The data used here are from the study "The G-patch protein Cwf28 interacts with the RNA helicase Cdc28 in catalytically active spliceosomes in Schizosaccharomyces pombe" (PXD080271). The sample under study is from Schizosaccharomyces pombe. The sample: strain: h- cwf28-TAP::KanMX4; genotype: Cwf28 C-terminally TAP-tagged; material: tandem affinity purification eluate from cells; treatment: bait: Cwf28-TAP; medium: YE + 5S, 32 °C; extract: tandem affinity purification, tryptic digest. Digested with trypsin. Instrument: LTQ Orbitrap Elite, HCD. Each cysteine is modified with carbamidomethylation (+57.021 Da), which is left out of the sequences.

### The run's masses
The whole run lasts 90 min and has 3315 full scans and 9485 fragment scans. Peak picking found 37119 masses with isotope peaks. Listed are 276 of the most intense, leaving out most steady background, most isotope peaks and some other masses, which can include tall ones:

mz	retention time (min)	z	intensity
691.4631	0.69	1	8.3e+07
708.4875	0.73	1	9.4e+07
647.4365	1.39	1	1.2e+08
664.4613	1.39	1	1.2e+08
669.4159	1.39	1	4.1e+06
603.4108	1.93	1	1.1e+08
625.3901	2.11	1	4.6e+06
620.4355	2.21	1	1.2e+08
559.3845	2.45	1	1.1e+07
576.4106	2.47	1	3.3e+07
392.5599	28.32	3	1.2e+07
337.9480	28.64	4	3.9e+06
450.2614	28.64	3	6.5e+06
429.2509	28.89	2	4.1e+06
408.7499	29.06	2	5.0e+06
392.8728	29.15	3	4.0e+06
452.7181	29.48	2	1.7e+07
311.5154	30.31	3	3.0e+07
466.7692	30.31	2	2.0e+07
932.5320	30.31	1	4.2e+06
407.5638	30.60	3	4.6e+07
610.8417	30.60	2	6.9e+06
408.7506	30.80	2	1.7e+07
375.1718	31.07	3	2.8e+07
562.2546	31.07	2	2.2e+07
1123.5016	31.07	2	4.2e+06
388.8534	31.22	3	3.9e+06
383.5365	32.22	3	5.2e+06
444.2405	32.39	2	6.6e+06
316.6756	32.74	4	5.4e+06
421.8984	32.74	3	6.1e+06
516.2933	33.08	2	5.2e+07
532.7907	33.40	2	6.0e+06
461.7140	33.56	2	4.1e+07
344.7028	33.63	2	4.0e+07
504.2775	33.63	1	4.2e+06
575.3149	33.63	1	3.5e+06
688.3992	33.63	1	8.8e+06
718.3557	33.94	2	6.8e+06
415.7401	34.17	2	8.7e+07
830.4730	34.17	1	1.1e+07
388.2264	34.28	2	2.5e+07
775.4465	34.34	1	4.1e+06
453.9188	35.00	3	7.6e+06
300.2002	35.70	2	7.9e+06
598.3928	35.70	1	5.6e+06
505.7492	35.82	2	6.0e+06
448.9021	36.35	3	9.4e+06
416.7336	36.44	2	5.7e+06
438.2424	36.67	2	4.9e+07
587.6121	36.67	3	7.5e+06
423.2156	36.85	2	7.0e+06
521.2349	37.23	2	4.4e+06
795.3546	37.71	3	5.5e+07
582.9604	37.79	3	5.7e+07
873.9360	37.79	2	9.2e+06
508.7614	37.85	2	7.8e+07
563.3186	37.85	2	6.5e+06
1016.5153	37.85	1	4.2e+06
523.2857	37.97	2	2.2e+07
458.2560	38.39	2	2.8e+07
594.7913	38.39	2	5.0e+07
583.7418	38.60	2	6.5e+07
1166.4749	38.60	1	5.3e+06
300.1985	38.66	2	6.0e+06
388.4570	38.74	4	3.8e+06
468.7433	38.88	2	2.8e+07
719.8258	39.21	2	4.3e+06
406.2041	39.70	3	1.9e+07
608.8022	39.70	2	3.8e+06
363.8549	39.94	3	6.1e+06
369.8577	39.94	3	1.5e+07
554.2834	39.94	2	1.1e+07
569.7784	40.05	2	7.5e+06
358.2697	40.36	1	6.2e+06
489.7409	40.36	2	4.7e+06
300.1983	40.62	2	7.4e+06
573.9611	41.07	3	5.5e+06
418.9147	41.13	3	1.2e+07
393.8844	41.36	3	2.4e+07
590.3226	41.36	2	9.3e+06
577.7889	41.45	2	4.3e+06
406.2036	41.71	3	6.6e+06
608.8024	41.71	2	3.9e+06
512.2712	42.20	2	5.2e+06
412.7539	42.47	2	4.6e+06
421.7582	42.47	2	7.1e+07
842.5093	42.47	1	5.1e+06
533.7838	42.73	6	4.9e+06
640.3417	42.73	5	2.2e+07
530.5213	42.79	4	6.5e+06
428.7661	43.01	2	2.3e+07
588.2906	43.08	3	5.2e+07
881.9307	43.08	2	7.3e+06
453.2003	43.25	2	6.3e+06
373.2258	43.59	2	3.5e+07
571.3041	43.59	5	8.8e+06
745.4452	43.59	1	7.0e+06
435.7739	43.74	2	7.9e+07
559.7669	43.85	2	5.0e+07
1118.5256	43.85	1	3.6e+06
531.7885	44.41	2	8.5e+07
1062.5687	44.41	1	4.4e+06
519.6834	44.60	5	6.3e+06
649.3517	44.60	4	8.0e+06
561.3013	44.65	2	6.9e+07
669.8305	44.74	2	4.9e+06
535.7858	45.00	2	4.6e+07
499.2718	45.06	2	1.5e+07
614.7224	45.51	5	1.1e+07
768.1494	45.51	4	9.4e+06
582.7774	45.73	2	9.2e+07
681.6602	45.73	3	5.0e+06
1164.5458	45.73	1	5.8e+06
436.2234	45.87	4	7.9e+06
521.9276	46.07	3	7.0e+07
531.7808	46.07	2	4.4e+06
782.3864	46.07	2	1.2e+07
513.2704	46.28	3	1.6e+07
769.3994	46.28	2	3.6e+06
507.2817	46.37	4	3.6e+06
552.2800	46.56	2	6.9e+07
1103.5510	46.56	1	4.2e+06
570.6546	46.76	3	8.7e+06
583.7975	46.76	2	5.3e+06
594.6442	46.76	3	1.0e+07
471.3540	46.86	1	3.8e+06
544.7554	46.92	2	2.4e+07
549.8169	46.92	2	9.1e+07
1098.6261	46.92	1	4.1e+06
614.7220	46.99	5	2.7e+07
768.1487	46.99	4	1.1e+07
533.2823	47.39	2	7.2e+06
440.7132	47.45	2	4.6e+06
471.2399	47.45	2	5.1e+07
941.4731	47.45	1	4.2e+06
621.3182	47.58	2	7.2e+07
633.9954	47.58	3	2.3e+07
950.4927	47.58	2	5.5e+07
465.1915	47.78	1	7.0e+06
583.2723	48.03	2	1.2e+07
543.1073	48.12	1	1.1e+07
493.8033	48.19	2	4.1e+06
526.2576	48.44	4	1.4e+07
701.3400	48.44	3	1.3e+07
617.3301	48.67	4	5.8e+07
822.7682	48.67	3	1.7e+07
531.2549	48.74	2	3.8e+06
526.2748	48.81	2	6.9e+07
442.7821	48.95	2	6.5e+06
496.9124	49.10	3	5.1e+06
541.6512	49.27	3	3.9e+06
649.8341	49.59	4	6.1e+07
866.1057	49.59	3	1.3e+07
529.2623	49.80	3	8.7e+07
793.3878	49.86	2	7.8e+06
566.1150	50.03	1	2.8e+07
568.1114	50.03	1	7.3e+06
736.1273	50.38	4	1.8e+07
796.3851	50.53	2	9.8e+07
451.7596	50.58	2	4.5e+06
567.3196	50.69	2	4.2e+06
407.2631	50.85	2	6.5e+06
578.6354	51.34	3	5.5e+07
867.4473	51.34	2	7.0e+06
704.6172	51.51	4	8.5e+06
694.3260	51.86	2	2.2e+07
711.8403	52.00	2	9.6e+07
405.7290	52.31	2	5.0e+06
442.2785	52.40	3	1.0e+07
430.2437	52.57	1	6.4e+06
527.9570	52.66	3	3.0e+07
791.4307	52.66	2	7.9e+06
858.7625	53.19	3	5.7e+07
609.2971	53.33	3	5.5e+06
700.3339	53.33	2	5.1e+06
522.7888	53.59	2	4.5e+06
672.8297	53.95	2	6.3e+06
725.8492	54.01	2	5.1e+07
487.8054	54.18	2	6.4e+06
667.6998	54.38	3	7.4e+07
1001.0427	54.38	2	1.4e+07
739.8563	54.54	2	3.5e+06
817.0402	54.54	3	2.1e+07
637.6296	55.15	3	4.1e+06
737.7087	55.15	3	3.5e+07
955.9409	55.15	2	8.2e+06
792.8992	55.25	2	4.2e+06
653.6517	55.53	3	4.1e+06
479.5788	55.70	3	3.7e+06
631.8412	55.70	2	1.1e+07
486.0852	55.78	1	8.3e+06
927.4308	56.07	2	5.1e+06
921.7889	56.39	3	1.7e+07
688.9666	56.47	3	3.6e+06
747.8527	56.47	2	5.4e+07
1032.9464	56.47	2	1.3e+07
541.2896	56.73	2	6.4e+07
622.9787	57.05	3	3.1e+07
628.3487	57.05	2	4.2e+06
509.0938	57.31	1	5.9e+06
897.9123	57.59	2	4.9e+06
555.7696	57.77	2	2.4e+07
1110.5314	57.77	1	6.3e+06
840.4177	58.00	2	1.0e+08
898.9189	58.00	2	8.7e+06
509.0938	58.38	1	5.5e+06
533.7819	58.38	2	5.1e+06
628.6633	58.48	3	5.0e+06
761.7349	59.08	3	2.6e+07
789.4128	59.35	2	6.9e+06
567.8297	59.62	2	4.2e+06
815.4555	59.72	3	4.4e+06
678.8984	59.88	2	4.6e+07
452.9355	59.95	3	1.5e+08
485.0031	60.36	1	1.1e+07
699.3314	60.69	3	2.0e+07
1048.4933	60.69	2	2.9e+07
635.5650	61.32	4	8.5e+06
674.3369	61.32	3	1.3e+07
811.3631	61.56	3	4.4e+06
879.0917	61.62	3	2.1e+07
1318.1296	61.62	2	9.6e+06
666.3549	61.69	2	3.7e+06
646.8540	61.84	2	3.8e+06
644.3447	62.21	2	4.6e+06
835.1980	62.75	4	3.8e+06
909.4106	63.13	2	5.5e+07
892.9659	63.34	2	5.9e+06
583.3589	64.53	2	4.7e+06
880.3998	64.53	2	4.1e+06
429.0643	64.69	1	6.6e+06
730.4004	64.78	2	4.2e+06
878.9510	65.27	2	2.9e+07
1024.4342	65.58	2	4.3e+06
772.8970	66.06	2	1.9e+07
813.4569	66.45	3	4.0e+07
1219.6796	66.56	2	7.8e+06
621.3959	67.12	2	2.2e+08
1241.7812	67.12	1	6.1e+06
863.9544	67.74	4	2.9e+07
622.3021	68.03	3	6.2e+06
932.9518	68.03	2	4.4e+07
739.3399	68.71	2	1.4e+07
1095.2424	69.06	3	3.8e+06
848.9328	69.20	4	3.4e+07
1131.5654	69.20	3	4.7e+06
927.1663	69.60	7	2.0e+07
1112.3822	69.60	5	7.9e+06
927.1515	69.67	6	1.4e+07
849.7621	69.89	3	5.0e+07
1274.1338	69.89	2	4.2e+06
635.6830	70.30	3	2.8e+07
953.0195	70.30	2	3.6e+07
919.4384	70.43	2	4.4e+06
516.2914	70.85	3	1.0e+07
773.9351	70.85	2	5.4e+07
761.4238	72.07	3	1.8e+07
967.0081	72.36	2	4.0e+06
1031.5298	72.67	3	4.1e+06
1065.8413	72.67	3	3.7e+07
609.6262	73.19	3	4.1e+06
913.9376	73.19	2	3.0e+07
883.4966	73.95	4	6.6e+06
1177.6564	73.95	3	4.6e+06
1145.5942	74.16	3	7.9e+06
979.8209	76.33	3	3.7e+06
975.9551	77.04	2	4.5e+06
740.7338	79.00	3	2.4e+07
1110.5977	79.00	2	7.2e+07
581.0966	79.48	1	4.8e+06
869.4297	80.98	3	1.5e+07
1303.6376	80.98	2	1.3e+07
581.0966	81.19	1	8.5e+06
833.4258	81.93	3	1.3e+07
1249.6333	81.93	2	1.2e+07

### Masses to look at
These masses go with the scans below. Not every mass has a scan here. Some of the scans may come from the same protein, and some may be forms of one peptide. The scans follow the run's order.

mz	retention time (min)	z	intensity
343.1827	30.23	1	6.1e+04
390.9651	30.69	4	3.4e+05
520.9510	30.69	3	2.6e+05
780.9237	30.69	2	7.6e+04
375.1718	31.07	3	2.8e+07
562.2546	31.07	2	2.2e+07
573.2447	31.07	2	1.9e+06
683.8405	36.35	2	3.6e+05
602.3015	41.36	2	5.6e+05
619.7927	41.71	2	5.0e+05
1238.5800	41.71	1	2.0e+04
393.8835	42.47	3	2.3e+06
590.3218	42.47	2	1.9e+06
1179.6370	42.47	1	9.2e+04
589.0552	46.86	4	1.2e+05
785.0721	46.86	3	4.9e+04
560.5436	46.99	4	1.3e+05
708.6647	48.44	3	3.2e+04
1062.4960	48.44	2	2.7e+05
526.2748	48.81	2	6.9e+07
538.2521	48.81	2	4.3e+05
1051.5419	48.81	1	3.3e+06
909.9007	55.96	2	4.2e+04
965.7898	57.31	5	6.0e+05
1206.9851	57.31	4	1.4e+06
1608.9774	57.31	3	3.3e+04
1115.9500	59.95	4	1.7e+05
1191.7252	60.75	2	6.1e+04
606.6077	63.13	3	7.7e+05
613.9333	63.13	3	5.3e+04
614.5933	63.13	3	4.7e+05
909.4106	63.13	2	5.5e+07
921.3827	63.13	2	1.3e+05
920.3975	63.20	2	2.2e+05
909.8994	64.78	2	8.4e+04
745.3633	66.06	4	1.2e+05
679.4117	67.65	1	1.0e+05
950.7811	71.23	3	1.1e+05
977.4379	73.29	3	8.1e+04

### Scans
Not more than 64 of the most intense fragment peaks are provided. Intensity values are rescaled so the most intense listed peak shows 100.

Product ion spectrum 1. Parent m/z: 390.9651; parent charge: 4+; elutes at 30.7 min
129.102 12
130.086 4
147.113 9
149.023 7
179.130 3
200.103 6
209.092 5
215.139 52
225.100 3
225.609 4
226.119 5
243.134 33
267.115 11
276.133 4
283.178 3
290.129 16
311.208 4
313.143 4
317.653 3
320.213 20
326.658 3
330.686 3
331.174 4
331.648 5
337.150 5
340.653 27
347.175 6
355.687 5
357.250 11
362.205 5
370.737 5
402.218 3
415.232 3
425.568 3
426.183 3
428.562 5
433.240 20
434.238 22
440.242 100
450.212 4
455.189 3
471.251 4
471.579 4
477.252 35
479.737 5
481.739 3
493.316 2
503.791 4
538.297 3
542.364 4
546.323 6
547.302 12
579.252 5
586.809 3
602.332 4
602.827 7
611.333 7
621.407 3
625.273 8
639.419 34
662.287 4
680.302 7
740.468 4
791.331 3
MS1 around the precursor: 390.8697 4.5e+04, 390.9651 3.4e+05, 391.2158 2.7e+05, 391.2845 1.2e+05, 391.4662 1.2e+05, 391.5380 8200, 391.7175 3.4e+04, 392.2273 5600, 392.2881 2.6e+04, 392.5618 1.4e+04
Assignments: 147.113 y1; 357.250 y3; 179.130 y3^2; 542.364 y5; 639.419 y6; 320.213 y6^2; 740.468 y7; 370.737 y7^2; 503.791 y9^2; 547.302 y10^2; 611.333 y11^2; 440.242 y12^3; 243.134 b2; 129.102 y1-18; 130.086 y1-17; 538.297 y10-18^2; 602.332 y11-18^2; 215.139 a2; 225.100 SH internal; 226.119 PQ internal; 283.178 PGK internal; 450.212 PQSH internal; 455.189 SHET internal; 493.316 PGKPL internal; 579.252 PQSHE internal; 680.302 PQSHET internal
Peptide call: IEPQSHETPGKPLK - high, 99%
From: Pre-mRNA-splicing factor ATP-dependent RNA helicase-like protein cdc28 (cdc28, Q10752)

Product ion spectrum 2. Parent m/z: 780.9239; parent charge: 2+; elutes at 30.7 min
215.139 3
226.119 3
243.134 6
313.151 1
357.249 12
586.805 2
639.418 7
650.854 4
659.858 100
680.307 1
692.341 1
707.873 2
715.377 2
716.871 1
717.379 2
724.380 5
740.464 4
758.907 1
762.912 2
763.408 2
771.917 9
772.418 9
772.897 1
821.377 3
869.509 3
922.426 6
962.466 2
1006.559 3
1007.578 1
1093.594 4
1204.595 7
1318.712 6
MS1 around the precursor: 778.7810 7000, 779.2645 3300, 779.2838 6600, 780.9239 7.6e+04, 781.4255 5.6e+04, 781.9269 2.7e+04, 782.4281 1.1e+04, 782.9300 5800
The same neutral mass as scan 1, in a different charge state and at about the same time. Shared peaks include scan 1's b2, y3, y6 and y7.
Assignments: 357.249 y3; 639.418 y6; 740.464 y7; 869.509 y8; 1006.559 y9; 1093.594 y10; 1318.712 y12; 659.858 y12^2; 724.380 y13^2; 243.134 b2; 692.341 b6; 821.377 b7; 922.426 b8; 1204.595 b11; 707.873 b13^2; 650.854 y12-18^2; 715.377 y13-18^2; 215.139 a2; 771.917 precursor-18^2; 226.119 PQ internal; 313.151 PQS internal; 772.418 precursor-18^2 iso1
Peptide call: IEPQSHETPGKPLK - high, 99%
From: Pre-mRNA-splicing factor ATP-dependent RNA helicase-like protein cdc28 (cdc28, Q10752)

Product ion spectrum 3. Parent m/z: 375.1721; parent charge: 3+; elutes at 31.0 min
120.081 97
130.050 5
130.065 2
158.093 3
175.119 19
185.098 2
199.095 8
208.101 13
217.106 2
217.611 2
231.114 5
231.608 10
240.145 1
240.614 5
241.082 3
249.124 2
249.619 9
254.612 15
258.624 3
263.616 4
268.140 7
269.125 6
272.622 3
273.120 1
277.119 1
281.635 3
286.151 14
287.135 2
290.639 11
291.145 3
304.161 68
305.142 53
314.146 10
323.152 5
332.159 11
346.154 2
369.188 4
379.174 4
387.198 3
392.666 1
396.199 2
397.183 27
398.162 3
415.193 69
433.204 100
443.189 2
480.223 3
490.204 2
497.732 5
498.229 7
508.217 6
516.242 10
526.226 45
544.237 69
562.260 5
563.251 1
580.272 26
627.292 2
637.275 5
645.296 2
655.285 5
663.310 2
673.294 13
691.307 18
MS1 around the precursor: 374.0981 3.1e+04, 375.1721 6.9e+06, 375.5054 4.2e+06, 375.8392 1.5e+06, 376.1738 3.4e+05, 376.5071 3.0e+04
Assignments: 175.119 y1; 304.161 y2; 433.204 y3; 217.106 y3^2; 580.272 y4; 290.639 y4^2; 497.732 y7^2; 332.159 y7^3; 286.151 b2; 415.193 b3; 208.101 b3^2; 544.237 b4; 272.622 b4^2; 691.307 b5; 346.154 b5^2; 158.093 y1-17; 287.135 y2-17; 562.260 y4-18; 563.251 y4-17; 281.635 y4-18^2; 268.140 b2-18; 269.125 b2-17; 397.183 b3-18; 398.162 b3-17; 199.095 b3-18^2; 526.226 b4-18; 263.616 b4-18^2; 673.294 b5-18; 387.198 a3; 516.242 a4; 663.310 a5; 249.124 EF-28 internal; 277.119 EF internal; 120.081 Imm-F
Peptide call: EREEFEER - high, 99%
From: Pre-mRNA-splicing factor ATP-dependent RNA helicase-like protein cdc28 (cdc28, Q10752)

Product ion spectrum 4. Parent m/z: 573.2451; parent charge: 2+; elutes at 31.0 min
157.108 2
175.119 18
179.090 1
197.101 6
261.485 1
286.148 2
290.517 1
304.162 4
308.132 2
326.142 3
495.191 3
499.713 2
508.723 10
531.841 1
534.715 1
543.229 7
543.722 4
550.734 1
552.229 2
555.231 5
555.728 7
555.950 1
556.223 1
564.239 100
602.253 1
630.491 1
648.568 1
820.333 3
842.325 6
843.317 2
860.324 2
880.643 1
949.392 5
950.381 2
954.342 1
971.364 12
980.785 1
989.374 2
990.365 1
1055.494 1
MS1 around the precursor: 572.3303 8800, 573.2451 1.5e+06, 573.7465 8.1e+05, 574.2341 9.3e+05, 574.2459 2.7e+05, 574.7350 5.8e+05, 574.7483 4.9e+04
Compared with scan 3, this peptide measures about 21.98 Da heavier. Shared peaks include that scan's b2, y1 and y2. Moved by the same mass, divided by the ion's charge: that scan's y4 to 602.253, y7^2 to 508.723.
Assignments: 175.119 y1; 304.162 y2; 602.253 y4; 860.324 y6; 508.723 y7^2; 286.148 b2; 842.325 b6; 971.364 b7; 157.108 y1-18; 843.317 y6-17; 499.713 y7-18^2; 954.342 b7-17; 564.239 precursor-18^2
Peptide call: EREEFEER + a sodium ion in place of a proton (+21.982 Da) (site open) - fairly high, 90%
From: Pre-mRNA-splicing factor ATP-dependent RNA helicase-like protein cdc28 (cdc28, Q10752)

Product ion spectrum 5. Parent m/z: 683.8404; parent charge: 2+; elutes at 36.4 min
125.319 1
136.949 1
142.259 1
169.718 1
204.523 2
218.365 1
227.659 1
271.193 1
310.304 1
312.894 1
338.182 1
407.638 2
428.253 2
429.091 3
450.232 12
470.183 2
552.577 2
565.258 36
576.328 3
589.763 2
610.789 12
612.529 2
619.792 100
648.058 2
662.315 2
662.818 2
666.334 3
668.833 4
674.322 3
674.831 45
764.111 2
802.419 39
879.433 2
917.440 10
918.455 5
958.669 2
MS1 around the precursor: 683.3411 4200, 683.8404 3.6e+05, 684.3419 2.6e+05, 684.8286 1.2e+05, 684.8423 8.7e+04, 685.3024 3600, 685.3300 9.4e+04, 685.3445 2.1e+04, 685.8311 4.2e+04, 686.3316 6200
Assignments: 576.328 y4; 802.419 y6; 917.440 y7; 619.792 y10^2; 450.232 b4; 565.258 b5; 662.315 b6; 610.789 b10^2; 674.831 precursor-18^2
Peptide call: KLADDPESWRK plus a sodium ion in place of a proton (+21.982 Da), site not determined - fairly high, 90%
From: Pre-mRNA-splicing factor ATP-dependent RNA helicase-like protein cdc28 (cdc28, Q10752)

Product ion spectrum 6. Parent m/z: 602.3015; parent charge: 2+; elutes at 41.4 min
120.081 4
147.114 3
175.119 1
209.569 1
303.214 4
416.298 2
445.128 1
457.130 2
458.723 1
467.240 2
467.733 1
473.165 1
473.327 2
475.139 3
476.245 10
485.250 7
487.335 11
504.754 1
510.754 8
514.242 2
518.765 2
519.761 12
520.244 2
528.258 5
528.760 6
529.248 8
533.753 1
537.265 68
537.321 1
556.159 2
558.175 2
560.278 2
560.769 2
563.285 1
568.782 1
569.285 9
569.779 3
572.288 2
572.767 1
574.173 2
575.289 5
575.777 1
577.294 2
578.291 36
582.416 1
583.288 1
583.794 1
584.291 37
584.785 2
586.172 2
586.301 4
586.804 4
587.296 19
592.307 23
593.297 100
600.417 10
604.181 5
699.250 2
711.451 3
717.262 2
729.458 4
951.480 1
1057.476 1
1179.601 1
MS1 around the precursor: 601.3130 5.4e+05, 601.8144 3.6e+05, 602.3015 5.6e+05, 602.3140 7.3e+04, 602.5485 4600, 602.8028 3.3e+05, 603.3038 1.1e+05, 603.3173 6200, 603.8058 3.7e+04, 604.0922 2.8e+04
Assignments: 147.114 y1; 303.214 y2; 416.298 y3; 487.335 y4; 600.417 y5; 729.458 y6; 485.250 y8^2; 528.760 y9^2; 475.139 b4; 604.181 b5; 717.262 b6; 1057.476 b9; 529.248 b9^2; 711.451 y6-18; 951.480 y8-18; 476.245 y8-18^2; 519.761 y9-18^2; 457.130 b4-18; 586.172 b5-18; 699.250 b6-18; 520.244 b9-18^2; 593.297 precursor-18^2; 120.081 Imm-F
Peptide call: FSSEELALRK with an aluminium ion in place of three protons (+23.958 Da); the site is not settled - fairly high, 90%
From: Pre-mRNA-splicing factor ATP-dependent RNA helicase-like protein cdc28 (cdc28, Q10752)

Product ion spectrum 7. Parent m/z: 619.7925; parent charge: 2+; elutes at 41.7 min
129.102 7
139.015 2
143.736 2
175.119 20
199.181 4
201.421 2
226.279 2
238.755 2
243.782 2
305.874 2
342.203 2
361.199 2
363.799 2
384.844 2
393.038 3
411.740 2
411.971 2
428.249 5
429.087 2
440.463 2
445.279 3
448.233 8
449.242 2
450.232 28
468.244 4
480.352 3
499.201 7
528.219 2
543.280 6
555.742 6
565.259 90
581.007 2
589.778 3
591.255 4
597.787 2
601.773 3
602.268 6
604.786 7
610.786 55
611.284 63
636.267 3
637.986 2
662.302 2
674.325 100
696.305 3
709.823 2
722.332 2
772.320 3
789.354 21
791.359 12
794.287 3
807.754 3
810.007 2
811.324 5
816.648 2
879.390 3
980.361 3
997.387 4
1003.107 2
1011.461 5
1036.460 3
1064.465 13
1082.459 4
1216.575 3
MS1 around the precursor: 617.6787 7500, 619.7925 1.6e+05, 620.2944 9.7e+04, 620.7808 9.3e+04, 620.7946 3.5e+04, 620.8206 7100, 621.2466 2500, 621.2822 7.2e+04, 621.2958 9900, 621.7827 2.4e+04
Against scan 5, the neutral mass is about 128.10 Da lighter. Shared peaks include scan 5's b4, b5 and b6. Moved by the same mass, divided by the ion's charge: that scan's y4 to 448.233 (y3 here), y6 to 674.325 (y5 here), y7 to 789.354 (y6 here), y10^2 to 555.742 (y9^2 here).
Assignments: 175.119 y1; 361.199 y2; 448.233 y3; 674.325 y5; 789.354 y6; 997.387 y8; 499.201 y8^2; 555.742 y9^2; 450.232 b4; 565.259 b5; 662.302 b6; 791.359 b7; 1064.465 b9; 772.320 y6-17; 980.361 y8-17; 610.786 precursor-18^2; 611.284 precursor-17^2
Peptide call: KLADDPESWR, carrying a sodium ion in place of a proton (+21.982 Da) at an undetermined site - fairly high, 90%
From: Pre-mRNA-splicing factor ATP-dependent RNA helicase-like protein cdc28 (cdc28, Q10752)

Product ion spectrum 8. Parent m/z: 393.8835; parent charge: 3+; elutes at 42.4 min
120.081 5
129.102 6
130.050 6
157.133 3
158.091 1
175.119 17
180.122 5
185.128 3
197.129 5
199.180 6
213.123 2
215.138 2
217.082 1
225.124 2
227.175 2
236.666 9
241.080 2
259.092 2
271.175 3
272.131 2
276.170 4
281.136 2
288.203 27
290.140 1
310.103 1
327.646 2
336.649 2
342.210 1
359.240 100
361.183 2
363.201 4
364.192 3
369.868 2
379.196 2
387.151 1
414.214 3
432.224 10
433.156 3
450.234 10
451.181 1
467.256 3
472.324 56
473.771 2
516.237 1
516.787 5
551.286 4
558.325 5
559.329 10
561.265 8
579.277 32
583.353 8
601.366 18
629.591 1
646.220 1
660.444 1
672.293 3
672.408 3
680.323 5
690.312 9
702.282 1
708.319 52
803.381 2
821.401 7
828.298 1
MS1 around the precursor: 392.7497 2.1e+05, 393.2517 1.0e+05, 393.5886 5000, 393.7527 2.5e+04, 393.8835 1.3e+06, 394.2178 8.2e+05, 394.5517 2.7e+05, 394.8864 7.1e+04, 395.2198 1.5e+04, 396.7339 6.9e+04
Assignments: 175.119 y1; 288.203 y2; 359.240 y3; 180.122 y3^2; 472.324 y4; 236.666 y4^2; 601.366 y5; 276.170 b2; 363.201 b3; 450.234 b4; 579.277 b5; 290.140 b5^2; 708.319 b6; 821.401 b7; 158.091 y1-17; 271.175 y2-17; 342.210 y3-17; 583.353 y5-18; 432.224 b4-18; 561.265 b5-18; 281.136 b5-18^2; 690.312 b6-18; 551.286 a5; 680.323 a6; 157.133 LA-28 internal; 185.128 LA internal; 217.082 SE internal; 241.080 EE-18 internal; 259.092 EE internal; 433.156 SSEE internal; 451.181 FSSE internal; 120.081 Imm-F
Peptide call: KFSSEELALR - high, 99%
From: Pre-mRNA-splicing factor ATP-dependent RNA helicase-like protein cdc28 (cdc28, Q10752)

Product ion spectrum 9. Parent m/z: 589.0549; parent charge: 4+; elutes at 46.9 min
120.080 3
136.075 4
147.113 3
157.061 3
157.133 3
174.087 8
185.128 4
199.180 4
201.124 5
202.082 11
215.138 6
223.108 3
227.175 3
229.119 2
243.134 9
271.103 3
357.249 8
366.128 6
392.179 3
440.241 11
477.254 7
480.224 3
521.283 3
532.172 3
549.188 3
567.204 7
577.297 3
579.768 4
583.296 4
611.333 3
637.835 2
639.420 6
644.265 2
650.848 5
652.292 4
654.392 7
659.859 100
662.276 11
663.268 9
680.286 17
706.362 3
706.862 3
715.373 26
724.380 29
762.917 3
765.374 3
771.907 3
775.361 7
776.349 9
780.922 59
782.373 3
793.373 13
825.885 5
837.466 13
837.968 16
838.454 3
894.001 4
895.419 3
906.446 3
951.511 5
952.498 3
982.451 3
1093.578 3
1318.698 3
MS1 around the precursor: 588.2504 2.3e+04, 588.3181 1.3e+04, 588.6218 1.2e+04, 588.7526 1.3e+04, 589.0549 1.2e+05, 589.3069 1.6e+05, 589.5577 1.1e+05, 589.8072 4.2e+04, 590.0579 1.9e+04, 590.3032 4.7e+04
Relative to scan 2, this peptide measures about 792.36 Da heavier. The peaks in common include that scan's y3, y6, y12, y12^2 and y13^2.
Assignments: 147.113 y1; 357.249 y3; 639.420 y6; 611.333 y11^2; 1318.698 y12; 659.859 y12^2; 440.241 y12^3; 724.380 y13^2; 780.922 y14^2; 837.466 y15^2; 894.001 y16^2; 951.511 y17^2; 202.082 b2; 567.204 b5; 680.286 b6; 793.373 b7; 650.848 y12-18^2; 715.373 y13-18^2; 271.103 b3-18; 549.188 b5-18; 662.276 b6-18; 663.268 b6-17; 775.361 b7-18; 776.349 b7-17; 174.087 a2; 652.292 a6; 765.374 a7; 199.180 LL-28 internal; 201.124 DL-28 internal; 215.138 IE-28 internal; 227.175 LL internal; 229.119 DL internal; 243.134 IE internal; 366.128 SYD internal; 392.179 YDL internal; 136.075 Imm-Y; 837.968 y15^2 iso1
Peptide call: NSSYDLLIEPQSHETPGKPLK - high, 99%
From: Pre-mRNA-splicing factor ATP-dependent RNA helicase-like protein cdc28 (cdc28, Q10752)

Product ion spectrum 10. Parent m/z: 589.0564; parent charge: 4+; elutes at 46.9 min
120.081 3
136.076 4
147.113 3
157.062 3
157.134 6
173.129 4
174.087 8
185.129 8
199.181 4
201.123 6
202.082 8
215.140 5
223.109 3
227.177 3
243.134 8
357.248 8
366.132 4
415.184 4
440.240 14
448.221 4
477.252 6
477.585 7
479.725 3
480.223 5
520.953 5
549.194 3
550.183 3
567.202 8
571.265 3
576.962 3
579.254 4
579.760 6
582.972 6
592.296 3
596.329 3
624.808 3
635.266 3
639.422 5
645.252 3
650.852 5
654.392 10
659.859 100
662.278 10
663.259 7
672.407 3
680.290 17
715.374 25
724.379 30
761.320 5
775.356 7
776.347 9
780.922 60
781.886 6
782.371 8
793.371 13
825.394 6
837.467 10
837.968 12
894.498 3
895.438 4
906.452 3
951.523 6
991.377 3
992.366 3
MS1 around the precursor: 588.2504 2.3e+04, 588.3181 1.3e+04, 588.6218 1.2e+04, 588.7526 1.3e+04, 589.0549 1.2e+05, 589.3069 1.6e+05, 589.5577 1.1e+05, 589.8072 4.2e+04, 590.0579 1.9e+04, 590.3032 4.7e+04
Same precursor as scan 9 and at about the same time. The peaks in common include scan 9's y3, y6, y12^2, y12^3, y13^2, y14^2, y15^2 and y17^2.
Assignments: 147.113 y1; 357.248 y3; 639.422 y6; 659.859 y12^2; 440.240 y12^3; 724.379 y13^2; 780.922 y14^2; 520.953 y14^3; 837.467 y15^2; 596.329 y16^3; 951.523 y17^2; 202.082 b2; 567.202 b5; 680.290 b6; 793.371 b7; 906.452 b8; 650.852 y12-18^2; 715.374 y13-18^2; 549.194 b5-18; 550.183 b5-17; 662.278 b6-18; 663.259 b6-17; 775.356 b7-18; 776.347 b7-17; 174.087 a2; 199.181 LL-28 internal; 215.140 IE-28 internal; 227.177 LL internal; 243.134 IE internal; 366.132 SYD internal; 579.254 PQSHE internal; 136.076 Imm-Y; 837.968 y15^2 iso1
Peptide call: NSSYDLLIEPQSHETPGKPLK - high, 99%
From: Pre-mRNA-splicing factor ATP-dependent RNA helicase-like protein cdc28 (cdc28, Q10752)

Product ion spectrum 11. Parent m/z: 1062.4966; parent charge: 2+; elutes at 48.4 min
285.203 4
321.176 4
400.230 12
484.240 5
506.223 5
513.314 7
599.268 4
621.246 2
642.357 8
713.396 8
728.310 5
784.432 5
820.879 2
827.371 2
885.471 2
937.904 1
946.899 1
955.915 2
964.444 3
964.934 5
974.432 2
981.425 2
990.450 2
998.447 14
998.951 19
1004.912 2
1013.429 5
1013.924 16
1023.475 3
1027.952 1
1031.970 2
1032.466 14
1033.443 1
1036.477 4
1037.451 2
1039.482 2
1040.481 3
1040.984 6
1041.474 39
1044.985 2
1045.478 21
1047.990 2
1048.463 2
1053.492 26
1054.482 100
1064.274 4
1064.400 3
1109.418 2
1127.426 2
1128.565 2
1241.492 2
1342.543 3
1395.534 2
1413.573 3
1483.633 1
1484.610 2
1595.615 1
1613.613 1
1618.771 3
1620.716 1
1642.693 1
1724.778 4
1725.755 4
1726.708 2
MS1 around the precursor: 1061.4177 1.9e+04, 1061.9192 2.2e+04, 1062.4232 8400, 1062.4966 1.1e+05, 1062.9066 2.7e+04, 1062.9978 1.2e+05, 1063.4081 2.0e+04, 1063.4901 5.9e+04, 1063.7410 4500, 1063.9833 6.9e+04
Assignments: 321.176 y3; 484.240 y4; 599.268 y5; 728.310 y6; 827.371 y7; 1724.778 y15; 285.203 b2; 400.230 b3; 513.314 b4; 642.357 b5; 713.396 b6; 784.432 b7; 885.471 b8; 820.879 b14^2; 1053.492 precursor-18^2
Peptide call: RKDLEAATNEFVEDYSSK with a sodium ion in place of a proton (+21.982 Da) (unlocalised) - fairly high, 90%
From: Pre-mRNA-splicing factor ATP-dependent RNA helicase-like protein cdc28 (cdc28, Q10752)

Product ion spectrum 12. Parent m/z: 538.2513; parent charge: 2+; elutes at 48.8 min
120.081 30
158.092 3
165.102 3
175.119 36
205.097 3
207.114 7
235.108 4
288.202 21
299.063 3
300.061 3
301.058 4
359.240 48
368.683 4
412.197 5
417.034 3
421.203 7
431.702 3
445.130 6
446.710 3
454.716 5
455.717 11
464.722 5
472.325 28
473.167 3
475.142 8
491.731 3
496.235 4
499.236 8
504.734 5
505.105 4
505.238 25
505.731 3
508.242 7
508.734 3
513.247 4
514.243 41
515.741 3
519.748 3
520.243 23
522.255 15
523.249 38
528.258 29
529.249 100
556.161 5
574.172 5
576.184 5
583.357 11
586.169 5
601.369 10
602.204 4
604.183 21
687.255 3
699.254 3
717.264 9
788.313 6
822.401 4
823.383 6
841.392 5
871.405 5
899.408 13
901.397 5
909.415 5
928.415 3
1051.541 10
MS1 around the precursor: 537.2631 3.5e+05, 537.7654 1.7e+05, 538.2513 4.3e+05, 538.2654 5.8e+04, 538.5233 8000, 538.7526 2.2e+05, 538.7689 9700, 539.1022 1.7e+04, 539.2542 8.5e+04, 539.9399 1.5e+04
Relative to scan 6, the neutral mass is about 128.10 Da lighter. Recurring here: that scan's b4, b5 and b6. Shifted by that mass: scan 6's y2 to 175.119 (y1 here), y3 to 288.202 (y2 here), y4 to 359.240 (y3 here), y5 to 472.325 (y4 here), y6 to 601.369 (y5 here).
Assignments: 175.119 y1; 288.202 y2; 359.240 y3; 472.325 y4; 601.369 y5; 841.392 y7; 421.203 y7^2; 928.415 y8; 464.722 y8^2; 235.108 b2; 475.142 b4; 604.183 b5; 717.264 b6; 788.313 b7; 901.397 b8; 158.092 y1-17; 583.357 y5-18; 368.683 y6-18^2; 823.383 y7-18; 412.197 y7-18^2; 455.717 y8-18^2; 586.169 b5-18; 699.254 b6-18; 207.114 a2; 576.184 a5; 529.249 precursor-18^2; 120.081 Imm-F
Peptide call: FSSEELALR with an aluminium ion in place of three protons (+23.958 Da); the site is not settled - fairly high, 90%
From: Pre-mRNA-splicing factor ATP-dependent RNA helicase-like protein cdc28 (cdc28, Q10752)

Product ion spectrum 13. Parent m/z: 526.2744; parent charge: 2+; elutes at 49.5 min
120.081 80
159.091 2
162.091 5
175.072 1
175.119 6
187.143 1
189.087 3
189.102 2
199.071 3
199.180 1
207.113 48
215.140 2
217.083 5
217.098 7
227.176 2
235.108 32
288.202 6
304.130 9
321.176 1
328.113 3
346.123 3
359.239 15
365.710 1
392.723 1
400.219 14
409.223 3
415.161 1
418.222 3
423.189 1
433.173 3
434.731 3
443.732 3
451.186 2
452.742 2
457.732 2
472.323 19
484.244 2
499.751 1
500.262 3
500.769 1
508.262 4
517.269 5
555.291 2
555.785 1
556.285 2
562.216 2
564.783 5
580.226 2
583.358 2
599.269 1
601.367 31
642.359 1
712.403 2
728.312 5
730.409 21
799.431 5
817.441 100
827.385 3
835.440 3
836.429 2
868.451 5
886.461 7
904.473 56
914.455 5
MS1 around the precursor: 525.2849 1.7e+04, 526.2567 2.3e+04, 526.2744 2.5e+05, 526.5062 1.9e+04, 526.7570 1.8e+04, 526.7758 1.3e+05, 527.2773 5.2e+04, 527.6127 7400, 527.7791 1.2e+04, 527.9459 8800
Against scan 12, this peptide measures about 23.95 Da lighter. Shared peaks include scan 12's b2, y1, y2, y3, y4 and y5. Shifted by that mass, divided by the ion's charge: scan 12's b4 to 451.186, b5 to 580.226, y7 to 817.441, y7^2 to 409.223, y8 to 904.473.
Assignments: 175.119 y1; 288.202 y2; 359.239 y3; 472.323 y4; 601.367 y5; 730.409 y6; 365.710 y6^2; 817.441 y7; 409.223 y7^2; 904.473 y8; 452.742 y8^2; 235.108 b2; 451.186 b4; 580.226 b5; 583.358 y5-18; 712.403 y6-18; 799.431 y7-18; 400.219 y7-18^2; 886.461 y8-18; 443.732 y8-18^2; 217.098 b2-18; 304.130 b3-18; 433.173 b4-18; 562.216 b5-18; 207.113 a2; 423.189 a4; 517.269 precursor-18^2; 175.072 SS internal; 189.087 SE-28 internal; 199.071 SE-18 internal; 217.083 SE internal; 328.113 SEE-18 internal; 346.123 SEE internal; 120.081 Imm-F
Peptide call: FSSEELALR - high, 99%
From: Pre-mRNA-splicing factor ATP-dependent RNA helicase-like protein cdc28 (cdc28, Q10752)

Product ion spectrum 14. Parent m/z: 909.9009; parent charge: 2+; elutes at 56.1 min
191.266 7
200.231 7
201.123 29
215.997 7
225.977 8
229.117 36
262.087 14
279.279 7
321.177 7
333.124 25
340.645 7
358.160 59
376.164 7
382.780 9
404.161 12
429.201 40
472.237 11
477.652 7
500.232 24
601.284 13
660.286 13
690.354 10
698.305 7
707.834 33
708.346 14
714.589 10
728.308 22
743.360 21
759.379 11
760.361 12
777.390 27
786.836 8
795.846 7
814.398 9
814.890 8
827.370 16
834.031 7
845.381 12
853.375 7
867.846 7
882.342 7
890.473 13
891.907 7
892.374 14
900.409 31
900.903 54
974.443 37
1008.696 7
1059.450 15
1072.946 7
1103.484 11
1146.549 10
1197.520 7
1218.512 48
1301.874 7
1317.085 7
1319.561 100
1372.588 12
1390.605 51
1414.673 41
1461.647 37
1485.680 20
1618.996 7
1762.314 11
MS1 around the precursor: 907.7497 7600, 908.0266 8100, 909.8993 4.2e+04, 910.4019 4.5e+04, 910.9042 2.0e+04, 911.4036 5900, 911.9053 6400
Against scan 11, the neutral mass is about 305.19 Da lighter. The peaks in common include that scan's y3, y6 and y7.
Assignments: 321.177 y3; 728.308 y6; 827.370 y7; 974.443 y8; 1103.484 y9; 1218.512 y10; 1319.561 y11; 660.286 y11^2; 1390.605 y12; 1461.647 y13; 795.846 y14^2; 229.117 b2; 358.160 b3; 429.201 b4; 500.232 b5; 601.284 b6; 1372.588 y12-18; 786.836 y14-18^2; 698.305 b7-18; 201.123 a2; 472.237 a5; 900.903 precursor-18^2
Peptide call: DLEAATN[+0.9840]EFVEDYSSK - high, 99%
From: Pre-mRNA-splicing factor ATP-dependent RNA helicase-like protein cdc28 (cdc28, Q10752)

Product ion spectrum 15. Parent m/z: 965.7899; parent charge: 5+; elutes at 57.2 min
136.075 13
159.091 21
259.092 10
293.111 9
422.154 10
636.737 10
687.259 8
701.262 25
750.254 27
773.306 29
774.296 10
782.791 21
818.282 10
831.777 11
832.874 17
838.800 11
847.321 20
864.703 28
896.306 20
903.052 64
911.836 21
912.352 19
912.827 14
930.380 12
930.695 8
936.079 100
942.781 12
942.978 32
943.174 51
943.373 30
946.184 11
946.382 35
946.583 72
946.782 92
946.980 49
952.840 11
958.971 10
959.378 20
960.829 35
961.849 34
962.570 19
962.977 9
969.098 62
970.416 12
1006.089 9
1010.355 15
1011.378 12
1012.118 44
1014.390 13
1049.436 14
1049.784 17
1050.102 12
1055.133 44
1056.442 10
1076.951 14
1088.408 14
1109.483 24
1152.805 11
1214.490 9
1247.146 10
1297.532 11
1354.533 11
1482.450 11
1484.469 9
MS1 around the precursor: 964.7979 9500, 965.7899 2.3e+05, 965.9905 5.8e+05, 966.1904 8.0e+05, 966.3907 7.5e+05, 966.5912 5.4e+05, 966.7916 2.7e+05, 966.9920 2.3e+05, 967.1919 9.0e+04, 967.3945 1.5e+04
Assignments: 1076.951 y18^2; 864.703 y23^3; 903.052 y24^3; 936.079 y25^3; 969.098 y26^3; 1012.118 y27^3; 1055.133 y28^3; 1109.483 y29^3; 773.306 b6; 959.378 b7; 1088.408 b8; 750.254 b11^2; 831.777 b12^2; 896.306 b13^2; 960.829 b14^2; 1010.355 b15^2; 636.737 b10-98^2; 1482.450 b11-17; 701.262 b11-98^2; 782.791 b12-98^2; 847.321 b13-98^2; 911.836 b14-98^2; 946.184 precursor-98^5; 259.092 EE internal; 293.111 EY internal; 422.154 EYE internal; 136.075 Imm-Y; 159.091 Imm-W; 946.382 precursor-98^5 iso1; 946.583 precursor-98^5 iso2; 946.782 precursor-98^5 iso3
Peptide call: QRDEDEWES[+79.9663]DEYEEVVDGSASHPIEEDSVSTDFQNHDYEK - fairly high, 85%; else none of these - very low, 15%
From: Pre-mRNA-splicing factor ATP-dependent RNA helicase-like protein cdc28 (cdc28, Q10752)

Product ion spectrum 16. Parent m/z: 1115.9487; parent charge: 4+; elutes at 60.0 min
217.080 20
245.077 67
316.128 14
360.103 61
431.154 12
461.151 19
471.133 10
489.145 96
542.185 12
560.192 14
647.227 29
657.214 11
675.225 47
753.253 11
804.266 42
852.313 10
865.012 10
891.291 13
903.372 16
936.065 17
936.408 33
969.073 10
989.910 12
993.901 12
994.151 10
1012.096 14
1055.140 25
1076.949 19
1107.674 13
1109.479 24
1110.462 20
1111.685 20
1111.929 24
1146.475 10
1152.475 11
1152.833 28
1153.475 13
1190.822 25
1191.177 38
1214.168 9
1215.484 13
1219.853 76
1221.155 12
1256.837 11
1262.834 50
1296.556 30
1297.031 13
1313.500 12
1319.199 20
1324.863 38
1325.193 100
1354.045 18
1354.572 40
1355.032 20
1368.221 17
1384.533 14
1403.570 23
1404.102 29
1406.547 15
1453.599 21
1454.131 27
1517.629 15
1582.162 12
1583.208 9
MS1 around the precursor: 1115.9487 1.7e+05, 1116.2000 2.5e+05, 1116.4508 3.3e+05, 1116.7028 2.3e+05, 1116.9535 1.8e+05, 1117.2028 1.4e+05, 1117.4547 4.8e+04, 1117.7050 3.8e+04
Against scan 15, this peptide measures about 364.15 Da lighter. Recurring here: that scan's y18^2, y25^3, y27^3, y28^3 and y29^3.
Assignments: 1296.556 y10; 1076.949 y18^2; 936.065 y25^3; 1012.096 y27^3; 1582.162 y28^2; 1055.140 y28^3; 1109.479 y29^3; 1152.475 y30^3; 1190.822 y31^3; 1219.853 y32^3; 1324.863 y34^3; 245.077 b2; 360.103 b3; 489.145 b4; 675.225 b5; 804.266 b6; 891.291 b7; 471.133 b4-18; 657.214 b5-18; 217.080 a2; 461.151 a4; 647.227 a5; 1111.685 precursor-17^4; 316.128 EW internal; 431.154 DEW internal; 1111.929 precursor-17^4 iso1; 1325.193 y34^3 iso1
Peptide call: DEDEWESDEYEEVVDGSASHPIEEDSVSTDFQNHDYEK - fairly high, 90%
From: Pre-mRNA-splicing factor ATP-dependent RNA helicase-like protein cdc28 (cdc28, Q10752)

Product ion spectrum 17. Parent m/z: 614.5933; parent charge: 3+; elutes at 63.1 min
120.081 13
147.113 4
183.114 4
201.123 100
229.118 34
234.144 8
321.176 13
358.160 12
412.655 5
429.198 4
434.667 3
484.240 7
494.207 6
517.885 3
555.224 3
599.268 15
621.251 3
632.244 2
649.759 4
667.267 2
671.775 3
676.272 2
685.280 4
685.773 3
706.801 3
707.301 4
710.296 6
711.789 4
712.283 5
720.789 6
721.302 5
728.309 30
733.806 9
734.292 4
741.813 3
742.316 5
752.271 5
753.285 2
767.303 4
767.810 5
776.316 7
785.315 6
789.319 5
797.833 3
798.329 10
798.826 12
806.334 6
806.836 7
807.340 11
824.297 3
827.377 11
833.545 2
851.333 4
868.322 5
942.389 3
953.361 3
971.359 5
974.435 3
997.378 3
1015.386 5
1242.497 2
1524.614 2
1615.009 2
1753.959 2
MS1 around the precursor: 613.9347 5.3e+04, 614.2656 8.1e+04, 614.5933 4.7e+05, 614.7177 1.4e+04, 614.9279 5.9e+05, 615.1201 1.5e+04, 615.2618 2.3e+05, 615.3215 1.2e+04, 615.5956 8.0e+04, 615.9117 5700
Relative to scan 14, the neutral mass is about 22.97 Da heavier. Shared peaks include scan 14's b2, b3, b4, y3, y6, y7 and y8. Moved by the same mass, divided by the ion's charge: scan 14's y11^2 to 671.775, y14^2 to 807.340.
Assignments: 147.113 y1; 234.144 y2; 321.176 y3; 484.240 y4; 599.268 y5; 728.309 y6; 827.377 y7; 974.435 y8; 621.251 y10^2; 671.775 y11^2; 707.301 y12^2; 807.340 y14^2; 229.118 b2; 358.160 b3; 429.198 b4; 868.322 b8; 1015.386 b9; 710.296 y6-18; 555.224 y9-18^2; 733.806 y13-18^2; 734.292 y13-17^2; 798.329 y14-18^2; 798.826 y14-17^2; 997.378 b9-18; 201.123 a2; 120.081 Imm-F
Peptide call: DLEAATNEFVEDYSSK with an aluminium ion in place of three protons (+23.958 Da); the site is not settled - fairly high, 90%
From: Pre-mRNA-splicing factor ATP-dependent RNA helicase-like protein cdc28 (cdc28, Q10752)

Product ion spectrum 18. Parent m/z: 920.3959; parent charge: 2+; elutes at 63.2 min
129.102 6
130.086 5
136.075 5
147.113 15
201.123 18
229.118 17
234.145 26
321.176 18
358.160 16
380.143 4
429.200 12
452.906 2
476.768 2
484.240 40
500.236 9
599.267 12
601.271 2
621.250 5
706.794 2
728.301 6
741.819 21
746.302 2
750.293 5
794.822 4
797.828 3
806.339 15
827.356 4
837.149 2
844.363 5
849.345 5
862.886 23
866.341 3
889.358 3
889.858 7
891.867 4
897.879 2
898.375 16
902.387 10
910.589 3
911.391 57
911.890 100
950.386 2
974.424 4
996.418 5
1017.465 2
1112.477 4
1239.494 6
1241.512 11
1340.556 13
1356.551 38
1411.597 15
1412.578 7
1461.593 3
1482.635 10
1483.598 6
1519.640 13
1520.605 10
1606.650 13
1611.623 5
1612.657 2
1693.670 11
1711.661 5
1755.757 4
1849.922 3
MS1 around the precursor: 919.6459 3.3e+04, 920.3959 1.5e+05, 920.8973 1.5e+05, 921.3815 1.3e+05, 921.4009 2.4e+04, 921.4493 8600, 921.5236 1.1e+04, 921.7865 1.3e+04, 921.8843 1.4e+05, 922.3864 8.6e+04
Against scan 11, the neutral mass is about 284.20 Da lighter. The peaks in common include that scan's y3, y4 and y5. Shifted by that mass: that scan's b4 to 229.118 (b2 here), b5 to 358.160 (b3 here), b6 to 429.200 (b4 here), b7 to 500.236 (b5 here), b8 to 601.271 (b6 here).
Assignments: 147.113 y1; 234.145 y2; 321.176 y3; 484.240 y4; 599.267 y5; 750.293 y6; 849.345 y7; 996.418 y8; 1239.494 y10; 1340.556 y11; 1411.597 y12; 1482.635 y13; 741.819 y13^2; 806.339 y14^2; 862.886 y15^2; 229.118 b2; 358.160 b3; 429.200 b4; 500.236 b5; 601.271 b6; 844.363 b8; 1241.512 b11; 1356.551 b12; 1519.640 b13; 1606.650 b14; 1693.670 b15; 129.102 y1-18; 130.086 y1-17; 797.828 y14-17^2; 974.424 b9-17; 201.123 a2; 911.391 precursor-18^2; 911.890 precursor-17^2; 136.075 Imm-Y
Peptide call: DLEAATNEFVEDYSSK and a sodium ion in place of a proton (+21.982 Da), position not fixed by the fragments - fairly high, 90%
From: Pre-mRNA-splicing factor ATP-dependent RNA helicase-like protein cdc28 (cdc28, Q10752)

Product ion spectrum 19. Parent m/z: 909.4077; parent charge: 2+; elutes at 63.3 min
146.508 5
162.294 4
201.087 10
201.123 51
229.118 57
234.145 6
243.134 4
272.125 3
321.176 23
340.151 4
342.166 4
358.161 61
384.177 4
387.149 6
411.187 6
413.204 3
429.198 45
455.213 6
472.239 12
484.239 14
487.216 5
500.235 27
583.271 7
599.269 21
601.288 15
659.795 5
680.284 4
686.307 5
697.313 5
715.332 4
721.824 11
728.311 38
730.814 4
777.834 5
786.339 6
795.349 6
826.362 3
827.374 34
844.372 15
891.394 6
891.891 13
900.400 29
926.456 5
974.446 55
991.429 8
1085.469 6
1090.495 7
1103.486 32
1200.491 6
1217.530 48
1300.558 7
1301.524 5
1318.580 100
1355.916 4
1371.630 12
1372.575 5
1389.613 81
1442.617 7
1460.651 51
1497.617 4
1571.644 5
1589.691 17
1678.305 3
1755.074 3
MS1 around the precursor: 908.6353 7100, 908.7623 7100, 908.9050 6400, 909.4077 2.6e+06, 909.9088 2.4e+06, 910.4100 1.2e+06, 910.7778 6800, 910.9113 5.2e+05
Against scan 14, this peptide measures about 0.99 Da lighter. Shared peaks include that scan's b4, b5, b6, y3, y6, y7, y8 and y9. Moved by the same mass, divided by the ion's charge: that scan's y10 to 1217.530, y11 to 1318.580, y11^2 to 659.795, y12 to 1389.613, y13 to 1460.651.
Assignments: 234.145 y2; 321.176 y3; 484.239 y4; 599.269 y5; 728.311 y6; 827.374 y7; 974.446 y8; 1103.486 y9; 1217.530 y10; 1318.580 y11; 659.795 y11^2; 1389.613 y12; 1460.651 y13; 1589.691 y14; 795.349 y14^2; 229.118 b2; 358.161 b3; 429.198 b4; 500.235 b5; 601.288 b6; 715.332 b7; 844.372 b8; 991.429 b9; 1090.495 b10; 1497.617 b13; 1085.469 y9-18; 1200.491 y10-17; 1300.558 y11-18; 1372.575 y12-17; 686.307 y12-18^2; 721.824 y13-18^2; 786.339 y14-18^2; 340.151 b3-18; 411.187 b4-18; 583.271 b6-18; 697.313 b7-18; 826.362 b8-18; 201.123 a2; 472.239 a5; 900.400 precursor-18^2; 201.087 EA internal; 243.134 LE internal; 272.125 EAA internal
Peptide call: DLEAATNEFVEDYSSK - high, 99%
From: Pre-mRNA-splicing factor ATP-dependent RNA helicase-like protein cdc28 (cdc28, Q10752)

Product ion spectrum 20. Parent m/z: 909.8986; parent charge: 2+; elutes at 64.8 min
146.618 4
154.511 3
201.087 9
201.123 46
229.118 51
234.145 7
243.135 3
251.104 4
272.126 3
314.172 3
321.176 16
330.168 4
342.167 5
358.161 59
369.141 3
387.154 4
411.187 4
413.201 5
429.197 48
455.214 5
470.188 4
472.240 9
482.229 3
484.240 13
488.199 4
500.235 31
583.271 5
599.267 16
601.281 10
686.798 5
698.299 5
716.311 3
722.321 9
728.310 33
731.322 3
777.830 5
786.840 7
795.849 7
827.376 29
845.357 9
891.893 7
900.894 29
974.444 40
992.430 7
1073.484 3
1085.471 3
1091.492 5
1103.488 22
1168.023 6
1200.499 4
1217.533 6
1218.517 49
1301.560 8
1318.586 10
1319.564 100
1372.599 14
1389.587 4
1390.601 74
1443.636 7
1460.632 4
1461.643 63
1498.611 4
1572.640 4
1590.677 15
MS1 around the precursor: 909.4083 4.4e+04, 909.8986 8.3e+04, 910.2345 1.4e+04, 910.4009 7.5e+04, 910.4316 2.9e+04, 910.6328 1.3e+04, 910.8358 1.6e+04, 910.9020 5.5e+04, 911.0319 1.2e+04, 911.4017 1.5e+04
The same precursor as scan 14, but 9 min later. The peaks in common include scan 14's y7, y8, y9, y10, y11, y12, y13 and y14^2.
Assignments: 234.145 y2; 321.176 y3; 484.240 y4; 599.267 y5; 728.310 y6; 827.376 y7; 974.444 y8; 1103.488 y9; 1218.517 y10; 1319.564 y11; 1390.601 y12; 1461.643 y13; 731.322 y13^2; 1590.677 y14; 795.849 y14^2; 229.118 b2; 358.161 b3; 429.197 b4; 500.235 b5; 601.281 b6; 716.311 b7; 845.357 b8; 992.430 b9; 1091.492 b10; 1498.611 b13; 1085.471 y9-18; 1200.499 y10-18; 1301.560 y11-18; 1372.599 y12-18; 686.798 y12-18^2; 1443.636 y13-18; 722.321 y13-18^2; 786.840 y14-18^2; 411.187 b4-18; 482.229 b5-18; 583.271 b6-18; 698.299 b7-18; 1073.484 b10-18; 201.123 a2; 330.168 a3; 472.240 a5; 900.894 precursor-18^2; 201.087 EA internal; 243.135 LE internal; 251.104 YS internal; 272.126 EAA internal; 314.172 LEA internal
Peptide call: DLEAATN[+0.9840]EFVEDYSSK - high, 99%
From: Pre-mRNA-splicing factor ATP-dependent RNA helicase-like protein cdc28 (cdc28, Q10752)

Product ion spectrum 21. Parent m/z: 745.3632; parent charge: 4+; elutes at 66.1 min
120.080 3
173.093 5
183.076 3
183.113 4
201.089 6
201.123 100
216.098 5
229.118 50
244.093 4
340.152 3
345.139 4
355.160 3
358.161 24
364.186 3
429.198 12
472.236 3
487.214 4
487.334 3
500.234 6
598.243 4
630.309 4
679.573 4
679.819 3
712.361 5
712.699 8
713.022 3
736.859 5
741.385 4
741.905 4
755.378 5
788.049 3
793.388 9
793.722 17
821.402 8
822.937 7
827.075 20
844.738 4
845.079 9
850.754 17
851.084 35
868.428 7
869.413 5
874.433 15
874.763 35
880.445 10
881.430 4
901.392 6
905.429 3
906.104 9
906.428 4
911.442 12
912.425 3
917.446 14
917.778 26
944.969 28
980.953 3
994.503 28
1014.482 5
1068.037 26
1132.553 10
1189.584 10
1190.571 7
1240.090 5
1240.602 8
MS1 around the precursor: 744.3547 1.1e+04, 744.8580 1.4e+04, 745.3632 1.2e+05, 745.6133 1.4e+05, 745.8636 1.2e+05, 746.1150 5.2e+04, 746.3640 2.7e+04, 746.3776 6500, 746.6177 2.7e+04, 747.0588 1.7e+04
Relative to scan 19, this peptide measures about 1160.62 Da heavier. Shared peaks include scan 19's b2, b3, b4 and b5. Shifted by that mass, divided by the ion's charge: that scan's y11^2 to 1240.090 (y21^2 here).
Assignments: 487.334 y4; 822.937 y14^2; 880.445 y15^2; 944.969 y16^2; 630.309 y16^3; 994.503 y17^2; 1068.037 y18^2; 712.361 y18^3; 1132.553 y19^2; 755.378 y19^3; 1189.584 y20^2; 793.388 y20^3; 1240.090 y21^2; 827.075 y21^3; 850.754 y22^3; 874.433 y23^3; 917.446 y24^3; 229.118 b2; 358.161 b3; 429.198 b4; 500.234 b5; 340.152 b3-18; 201.123 a2; 173.093 AT internal; 183.076 EA-18 internal; 201.089 EA internal; 216.098 TN internal; 244.093 NE internal; 345.139 TNE internal; 120.080 Imm-F; 712.699 y18^3 iso1; 793.722 y20^3 iso1; 851.084 y22^3 iso1; 874.763 y23^3 iso1; 917.778 y24^3 iso1
Peptide call: DLEAATNEFVEDYSSKFSSEELALRK - fairly high, 90%
From: Pre-mRNA-splicing factor ATP-dependent RNA helicase-like protein cdc28 (cdc28, Q10752)

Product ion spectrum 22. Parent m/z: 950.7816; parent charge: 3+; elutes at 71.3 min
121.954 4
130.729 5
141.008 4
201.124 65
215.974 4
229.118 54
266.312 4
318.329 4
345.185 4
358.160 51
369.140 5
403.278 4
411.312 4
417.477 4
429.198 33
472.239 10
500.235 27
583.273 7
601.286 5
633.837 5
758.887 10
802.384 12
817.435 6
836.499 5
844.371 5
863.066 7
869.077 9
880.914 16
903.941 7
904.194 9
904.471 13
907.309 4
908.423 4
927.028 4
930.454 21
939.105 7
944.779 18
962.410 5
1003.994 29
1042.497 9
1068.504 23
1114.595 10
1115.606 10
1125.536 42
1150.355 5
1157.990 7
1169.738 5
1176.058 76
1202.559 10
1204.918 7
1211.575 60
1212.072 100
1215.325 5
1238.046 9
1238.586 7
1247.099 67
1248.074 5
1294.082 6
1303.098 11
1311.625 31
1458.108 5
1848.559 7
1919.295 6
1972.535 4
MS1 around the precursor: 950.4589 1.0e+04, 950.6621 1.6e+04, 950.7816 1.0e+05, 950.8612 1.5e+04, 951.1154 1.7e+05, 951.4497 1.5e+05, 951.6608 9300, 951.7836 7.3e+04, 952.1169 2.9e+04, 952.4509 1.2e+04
Compared with scan 21, the neutral mass is about 128.10 Da lighter. Shared peaks include that scan's b2, b3, b4 and b5. Moved by the same mass, divided by the ion's charge: scan 21's y14^2 to 758.887 (y13^2 here), y16^2 to 880.914 (y15^2 here), y17^2 to 930.454 (y16^2 here), y18^2 to 1003.994 (y17^2 here), y19^2 to 1068.504 (y18^2 here).
Assignments: 817.435 y7; 904.471 y8; 633.837 y11^2; 758.887 y13^2; 880.914 y15^2; 930.454 y16^2; 1003.994 y17^2; 1068.504 y18^2; 1125.536 y19^2; 1176.058 y20^2; 1211.575 y21^2; 1247.099 y22^2; 1311.625 y23^2; 229.118 b2; 358.160 b3; 429.198 b4; 500.235 b5; 601.286 b6; 844.371 b8; 1202.559 y21-18^2; 1238.586 y22-17^2; 1303.098 y23-17^2; 583.273 b6-18; 1238.046 b22-17^2; 201.124 a2; 472.239 a5; 944.779 precursor-18^3; 1212.072 y21^2 iso1
Peptide call: DLEAATNEFVEDYSSKFSSEELALR - high, 99%
From: Pre-mRNA-splicing factor ATP-dependent RNA helicase-like protein cdc28 (cdc28, Q10752)

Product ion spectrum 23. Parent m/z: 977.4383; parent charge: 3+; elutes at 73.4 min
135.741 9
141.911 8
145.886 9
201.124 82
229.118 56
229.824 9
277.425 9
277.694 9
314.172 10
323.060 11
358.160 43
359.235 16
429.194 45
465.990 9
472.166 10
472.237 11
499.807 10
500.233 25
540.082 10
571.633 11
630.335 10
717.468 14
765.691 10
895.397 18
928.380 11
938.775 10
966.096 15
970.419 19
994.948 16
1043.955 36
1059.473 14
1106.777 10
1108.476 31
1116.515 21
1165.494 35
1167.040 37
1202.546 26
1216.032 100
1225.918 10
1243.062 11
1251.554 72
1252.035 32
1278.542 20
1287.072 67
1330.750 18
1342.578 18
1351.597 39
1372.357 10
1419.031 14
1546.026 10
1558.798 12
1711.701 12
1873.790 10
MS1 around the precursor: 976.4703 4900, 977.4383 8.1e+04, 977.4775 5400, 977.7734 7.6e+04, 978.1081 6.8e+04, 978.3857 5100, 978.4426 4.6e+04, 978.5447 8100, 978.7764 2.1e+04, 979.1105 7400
Assignments: 359.235 y3; 970.419 y16^2; 1043.955 y17^2; 1108.476 y18^2; 1216.032 y20^2; 1251.554 y21^2; 1287.072 y22^2; 1351.597 y23^2; 229.118 b2; 358.160 b3; 429.194 b4; 500.233 b5; 1165.494 b20^2; 1116.515 y19-98^2; 1167.040 y20-98^2; 1202.546 y21-98^2; 1243.062 y21-17^2; 1278.542 y22-17^2; 1342.578 y23-18^2; 201.124 a2; 472.237 a5; 314.172 LEA internal
Peptide call: DLEAATNEFVEDYSSKFS[+79.9663]SEELALR - very low, 30%; else DLEAATNEFVEDYSSKFSS[+79.9663]EELALR - very low, 25%; else DLEAATNEFVEDY[+79.9663]SSKFSSEELALR - very low, 20%; else DLEAATNEFVEDYSS[+79.9663]KFSSEELALR - very low, 10%; else none of these - very low, 15%
Too few site-determining ions to place the modification firmly.
From: Pre-mRNA-splicing factor ATP-dependent RNA helicase-like protein cdc28 (cdc28, Q10752)

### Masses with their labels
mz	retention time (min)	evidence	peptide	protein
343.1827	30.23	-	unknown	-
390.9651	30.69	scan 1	IEPQSHETPGKPLK	cdc28
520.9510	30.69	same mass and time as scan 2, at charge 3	IEPQSHETPGKPLK	cdc28
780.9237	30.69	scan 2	IEPQSHETPGKPLK	cdc28
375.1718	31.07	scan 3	EREEFEER	cdc28
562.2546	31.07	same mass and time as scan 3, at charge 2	EREEFEER	cdc28
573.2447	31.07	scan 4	EREEFEER with a sodium ion in place of a proton (+21.982 Da); the site is not settled	cdc28
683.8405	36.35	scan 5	KLADDPESWRK, carrying a sodium ion in place of a proton (+21.982 Da) at an undetermined site	cdc28
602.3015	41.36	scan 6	FSSEELALRK and an aluminium ion in place of three protons (+23.958 Da), position not fixed by the fragments	cdc28
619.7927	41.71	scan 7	KLADDPESWR and a sodium ion in place of a proton (+21.982 Da), position not fixed by the fragments	cdc28
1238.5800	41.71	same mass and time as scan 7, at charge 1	KLADDPESWR with a sodium ion in place of a proton (+21.982 Da) (unlocalised)	cdc28
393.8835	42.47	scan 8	KFSSEELALR	cdc28
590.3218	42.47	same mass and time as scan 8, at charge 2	KFSSEELALR	cdc28
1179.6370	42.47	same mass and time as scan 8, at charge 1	KFSSEELALR	cdc28
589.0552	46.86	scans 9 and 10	NSSYDLLIEPQSHETPGKPLK	cdc28
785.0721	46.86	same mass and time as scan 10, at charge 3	NSSYDLLIEPQSHETPGKPLK	cdc28
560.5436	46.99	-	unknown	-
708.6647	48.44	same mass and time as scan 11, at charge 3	RKDLEAATNEFVEDYSSK with a sodium ion in place of a proton (+21.982 Da); the site is not settled	cdc28
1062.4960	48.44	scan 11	RKDLEAATNEFVEDYSSK with a sodium ion in place of a proton (+21.982 Da); the site is not settled	cdc28
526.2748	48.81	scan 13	FSSEELALR	cdc28
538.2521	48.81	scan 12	FSSEELALR, carrying an aluminium ion in place of three protons (+23.958 Da) at an undetermined site	cdc28
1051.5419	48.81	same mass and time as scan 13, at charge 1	FSSEELALR	cdc28
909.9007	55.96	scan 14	DLEAATN[+0.9840]EFVEDYSSK	cdc28
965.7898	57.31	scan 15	QRDEDEWES[+79.9663]DEYEEVVDGSASHPIEEDSVSTDFQNHDYEK	cdc28
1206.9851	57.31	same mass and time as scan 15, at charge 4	QRDEDEWES[+79.9663]DEYEEVVDGSASHPIEEDSVSTDFQNHDYEK	cdc28
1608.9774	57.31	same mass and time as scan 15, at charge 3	QRDEDEWES[+79.9663]DEYEEVVDGSASHPIEEDSVSTDFQNHDYEK	cdc28
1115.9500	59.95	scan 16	DEDEWESDEYEEVVDGSASHPIEEDSVSTDFQNHDYEK	cdc28
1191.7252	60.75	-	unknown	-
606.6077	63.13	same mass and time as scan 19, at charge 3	DLEAATNEFVEDYSSK	cdc28
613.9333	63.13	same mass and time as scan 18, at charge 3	DLEAATNEFVEDYSSK with a sodium ion in place of a proton (+21.982 Da) (unlocalised)	cdc28
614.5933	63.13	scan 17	DLEAATNEFVEDYSSK plus an aluminium ion in place of three protons (+23.958 Da), site not determined	cdc28
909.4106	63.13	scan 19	DLEAATNEFVEDYSSK	cdc28
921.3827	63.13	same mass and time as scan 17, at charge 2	DLEAATNEFVEDYSSK and an aluminium ion in place of three protons (+23.958 Da), position not fixed by the fragments	cdc28
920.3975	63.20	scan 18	DLEAATNEFVEDYSSK with a sodium ion in place of a proton (+21.982 Da); the site is not settled	cdc28
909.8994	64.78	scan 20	DLEAATN[+0.9840]EFVEDYSSK	cdc28
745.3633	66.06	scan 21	DLEAATNEFVEDYSSKFSSEELALRK	cdc28
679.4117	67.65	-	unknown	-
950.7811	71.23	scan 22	DLEAATNEFVEDYSSKFSSEELALR	cdc28
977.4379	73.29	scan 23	DLEAATNEFVEDYSSKFS[+79.9663]SEELALR (site uncertain)	cdc28

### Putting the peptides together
- Scans 1, 2, 3, 4, 5, 6, 7, 8, 9, 10, 11, 12, 13, 14, 15, 16, 17, 18, 19, 20, 21, 22 and 23: 14 peptides of Pre-mRNA-splicing factor ATP-dependent RNA helicase-like protein cdc28 (cdc28, Q10752). These scans cover residues 94-114, 130-169, 183-190 and 193-230 of its 1055 residues.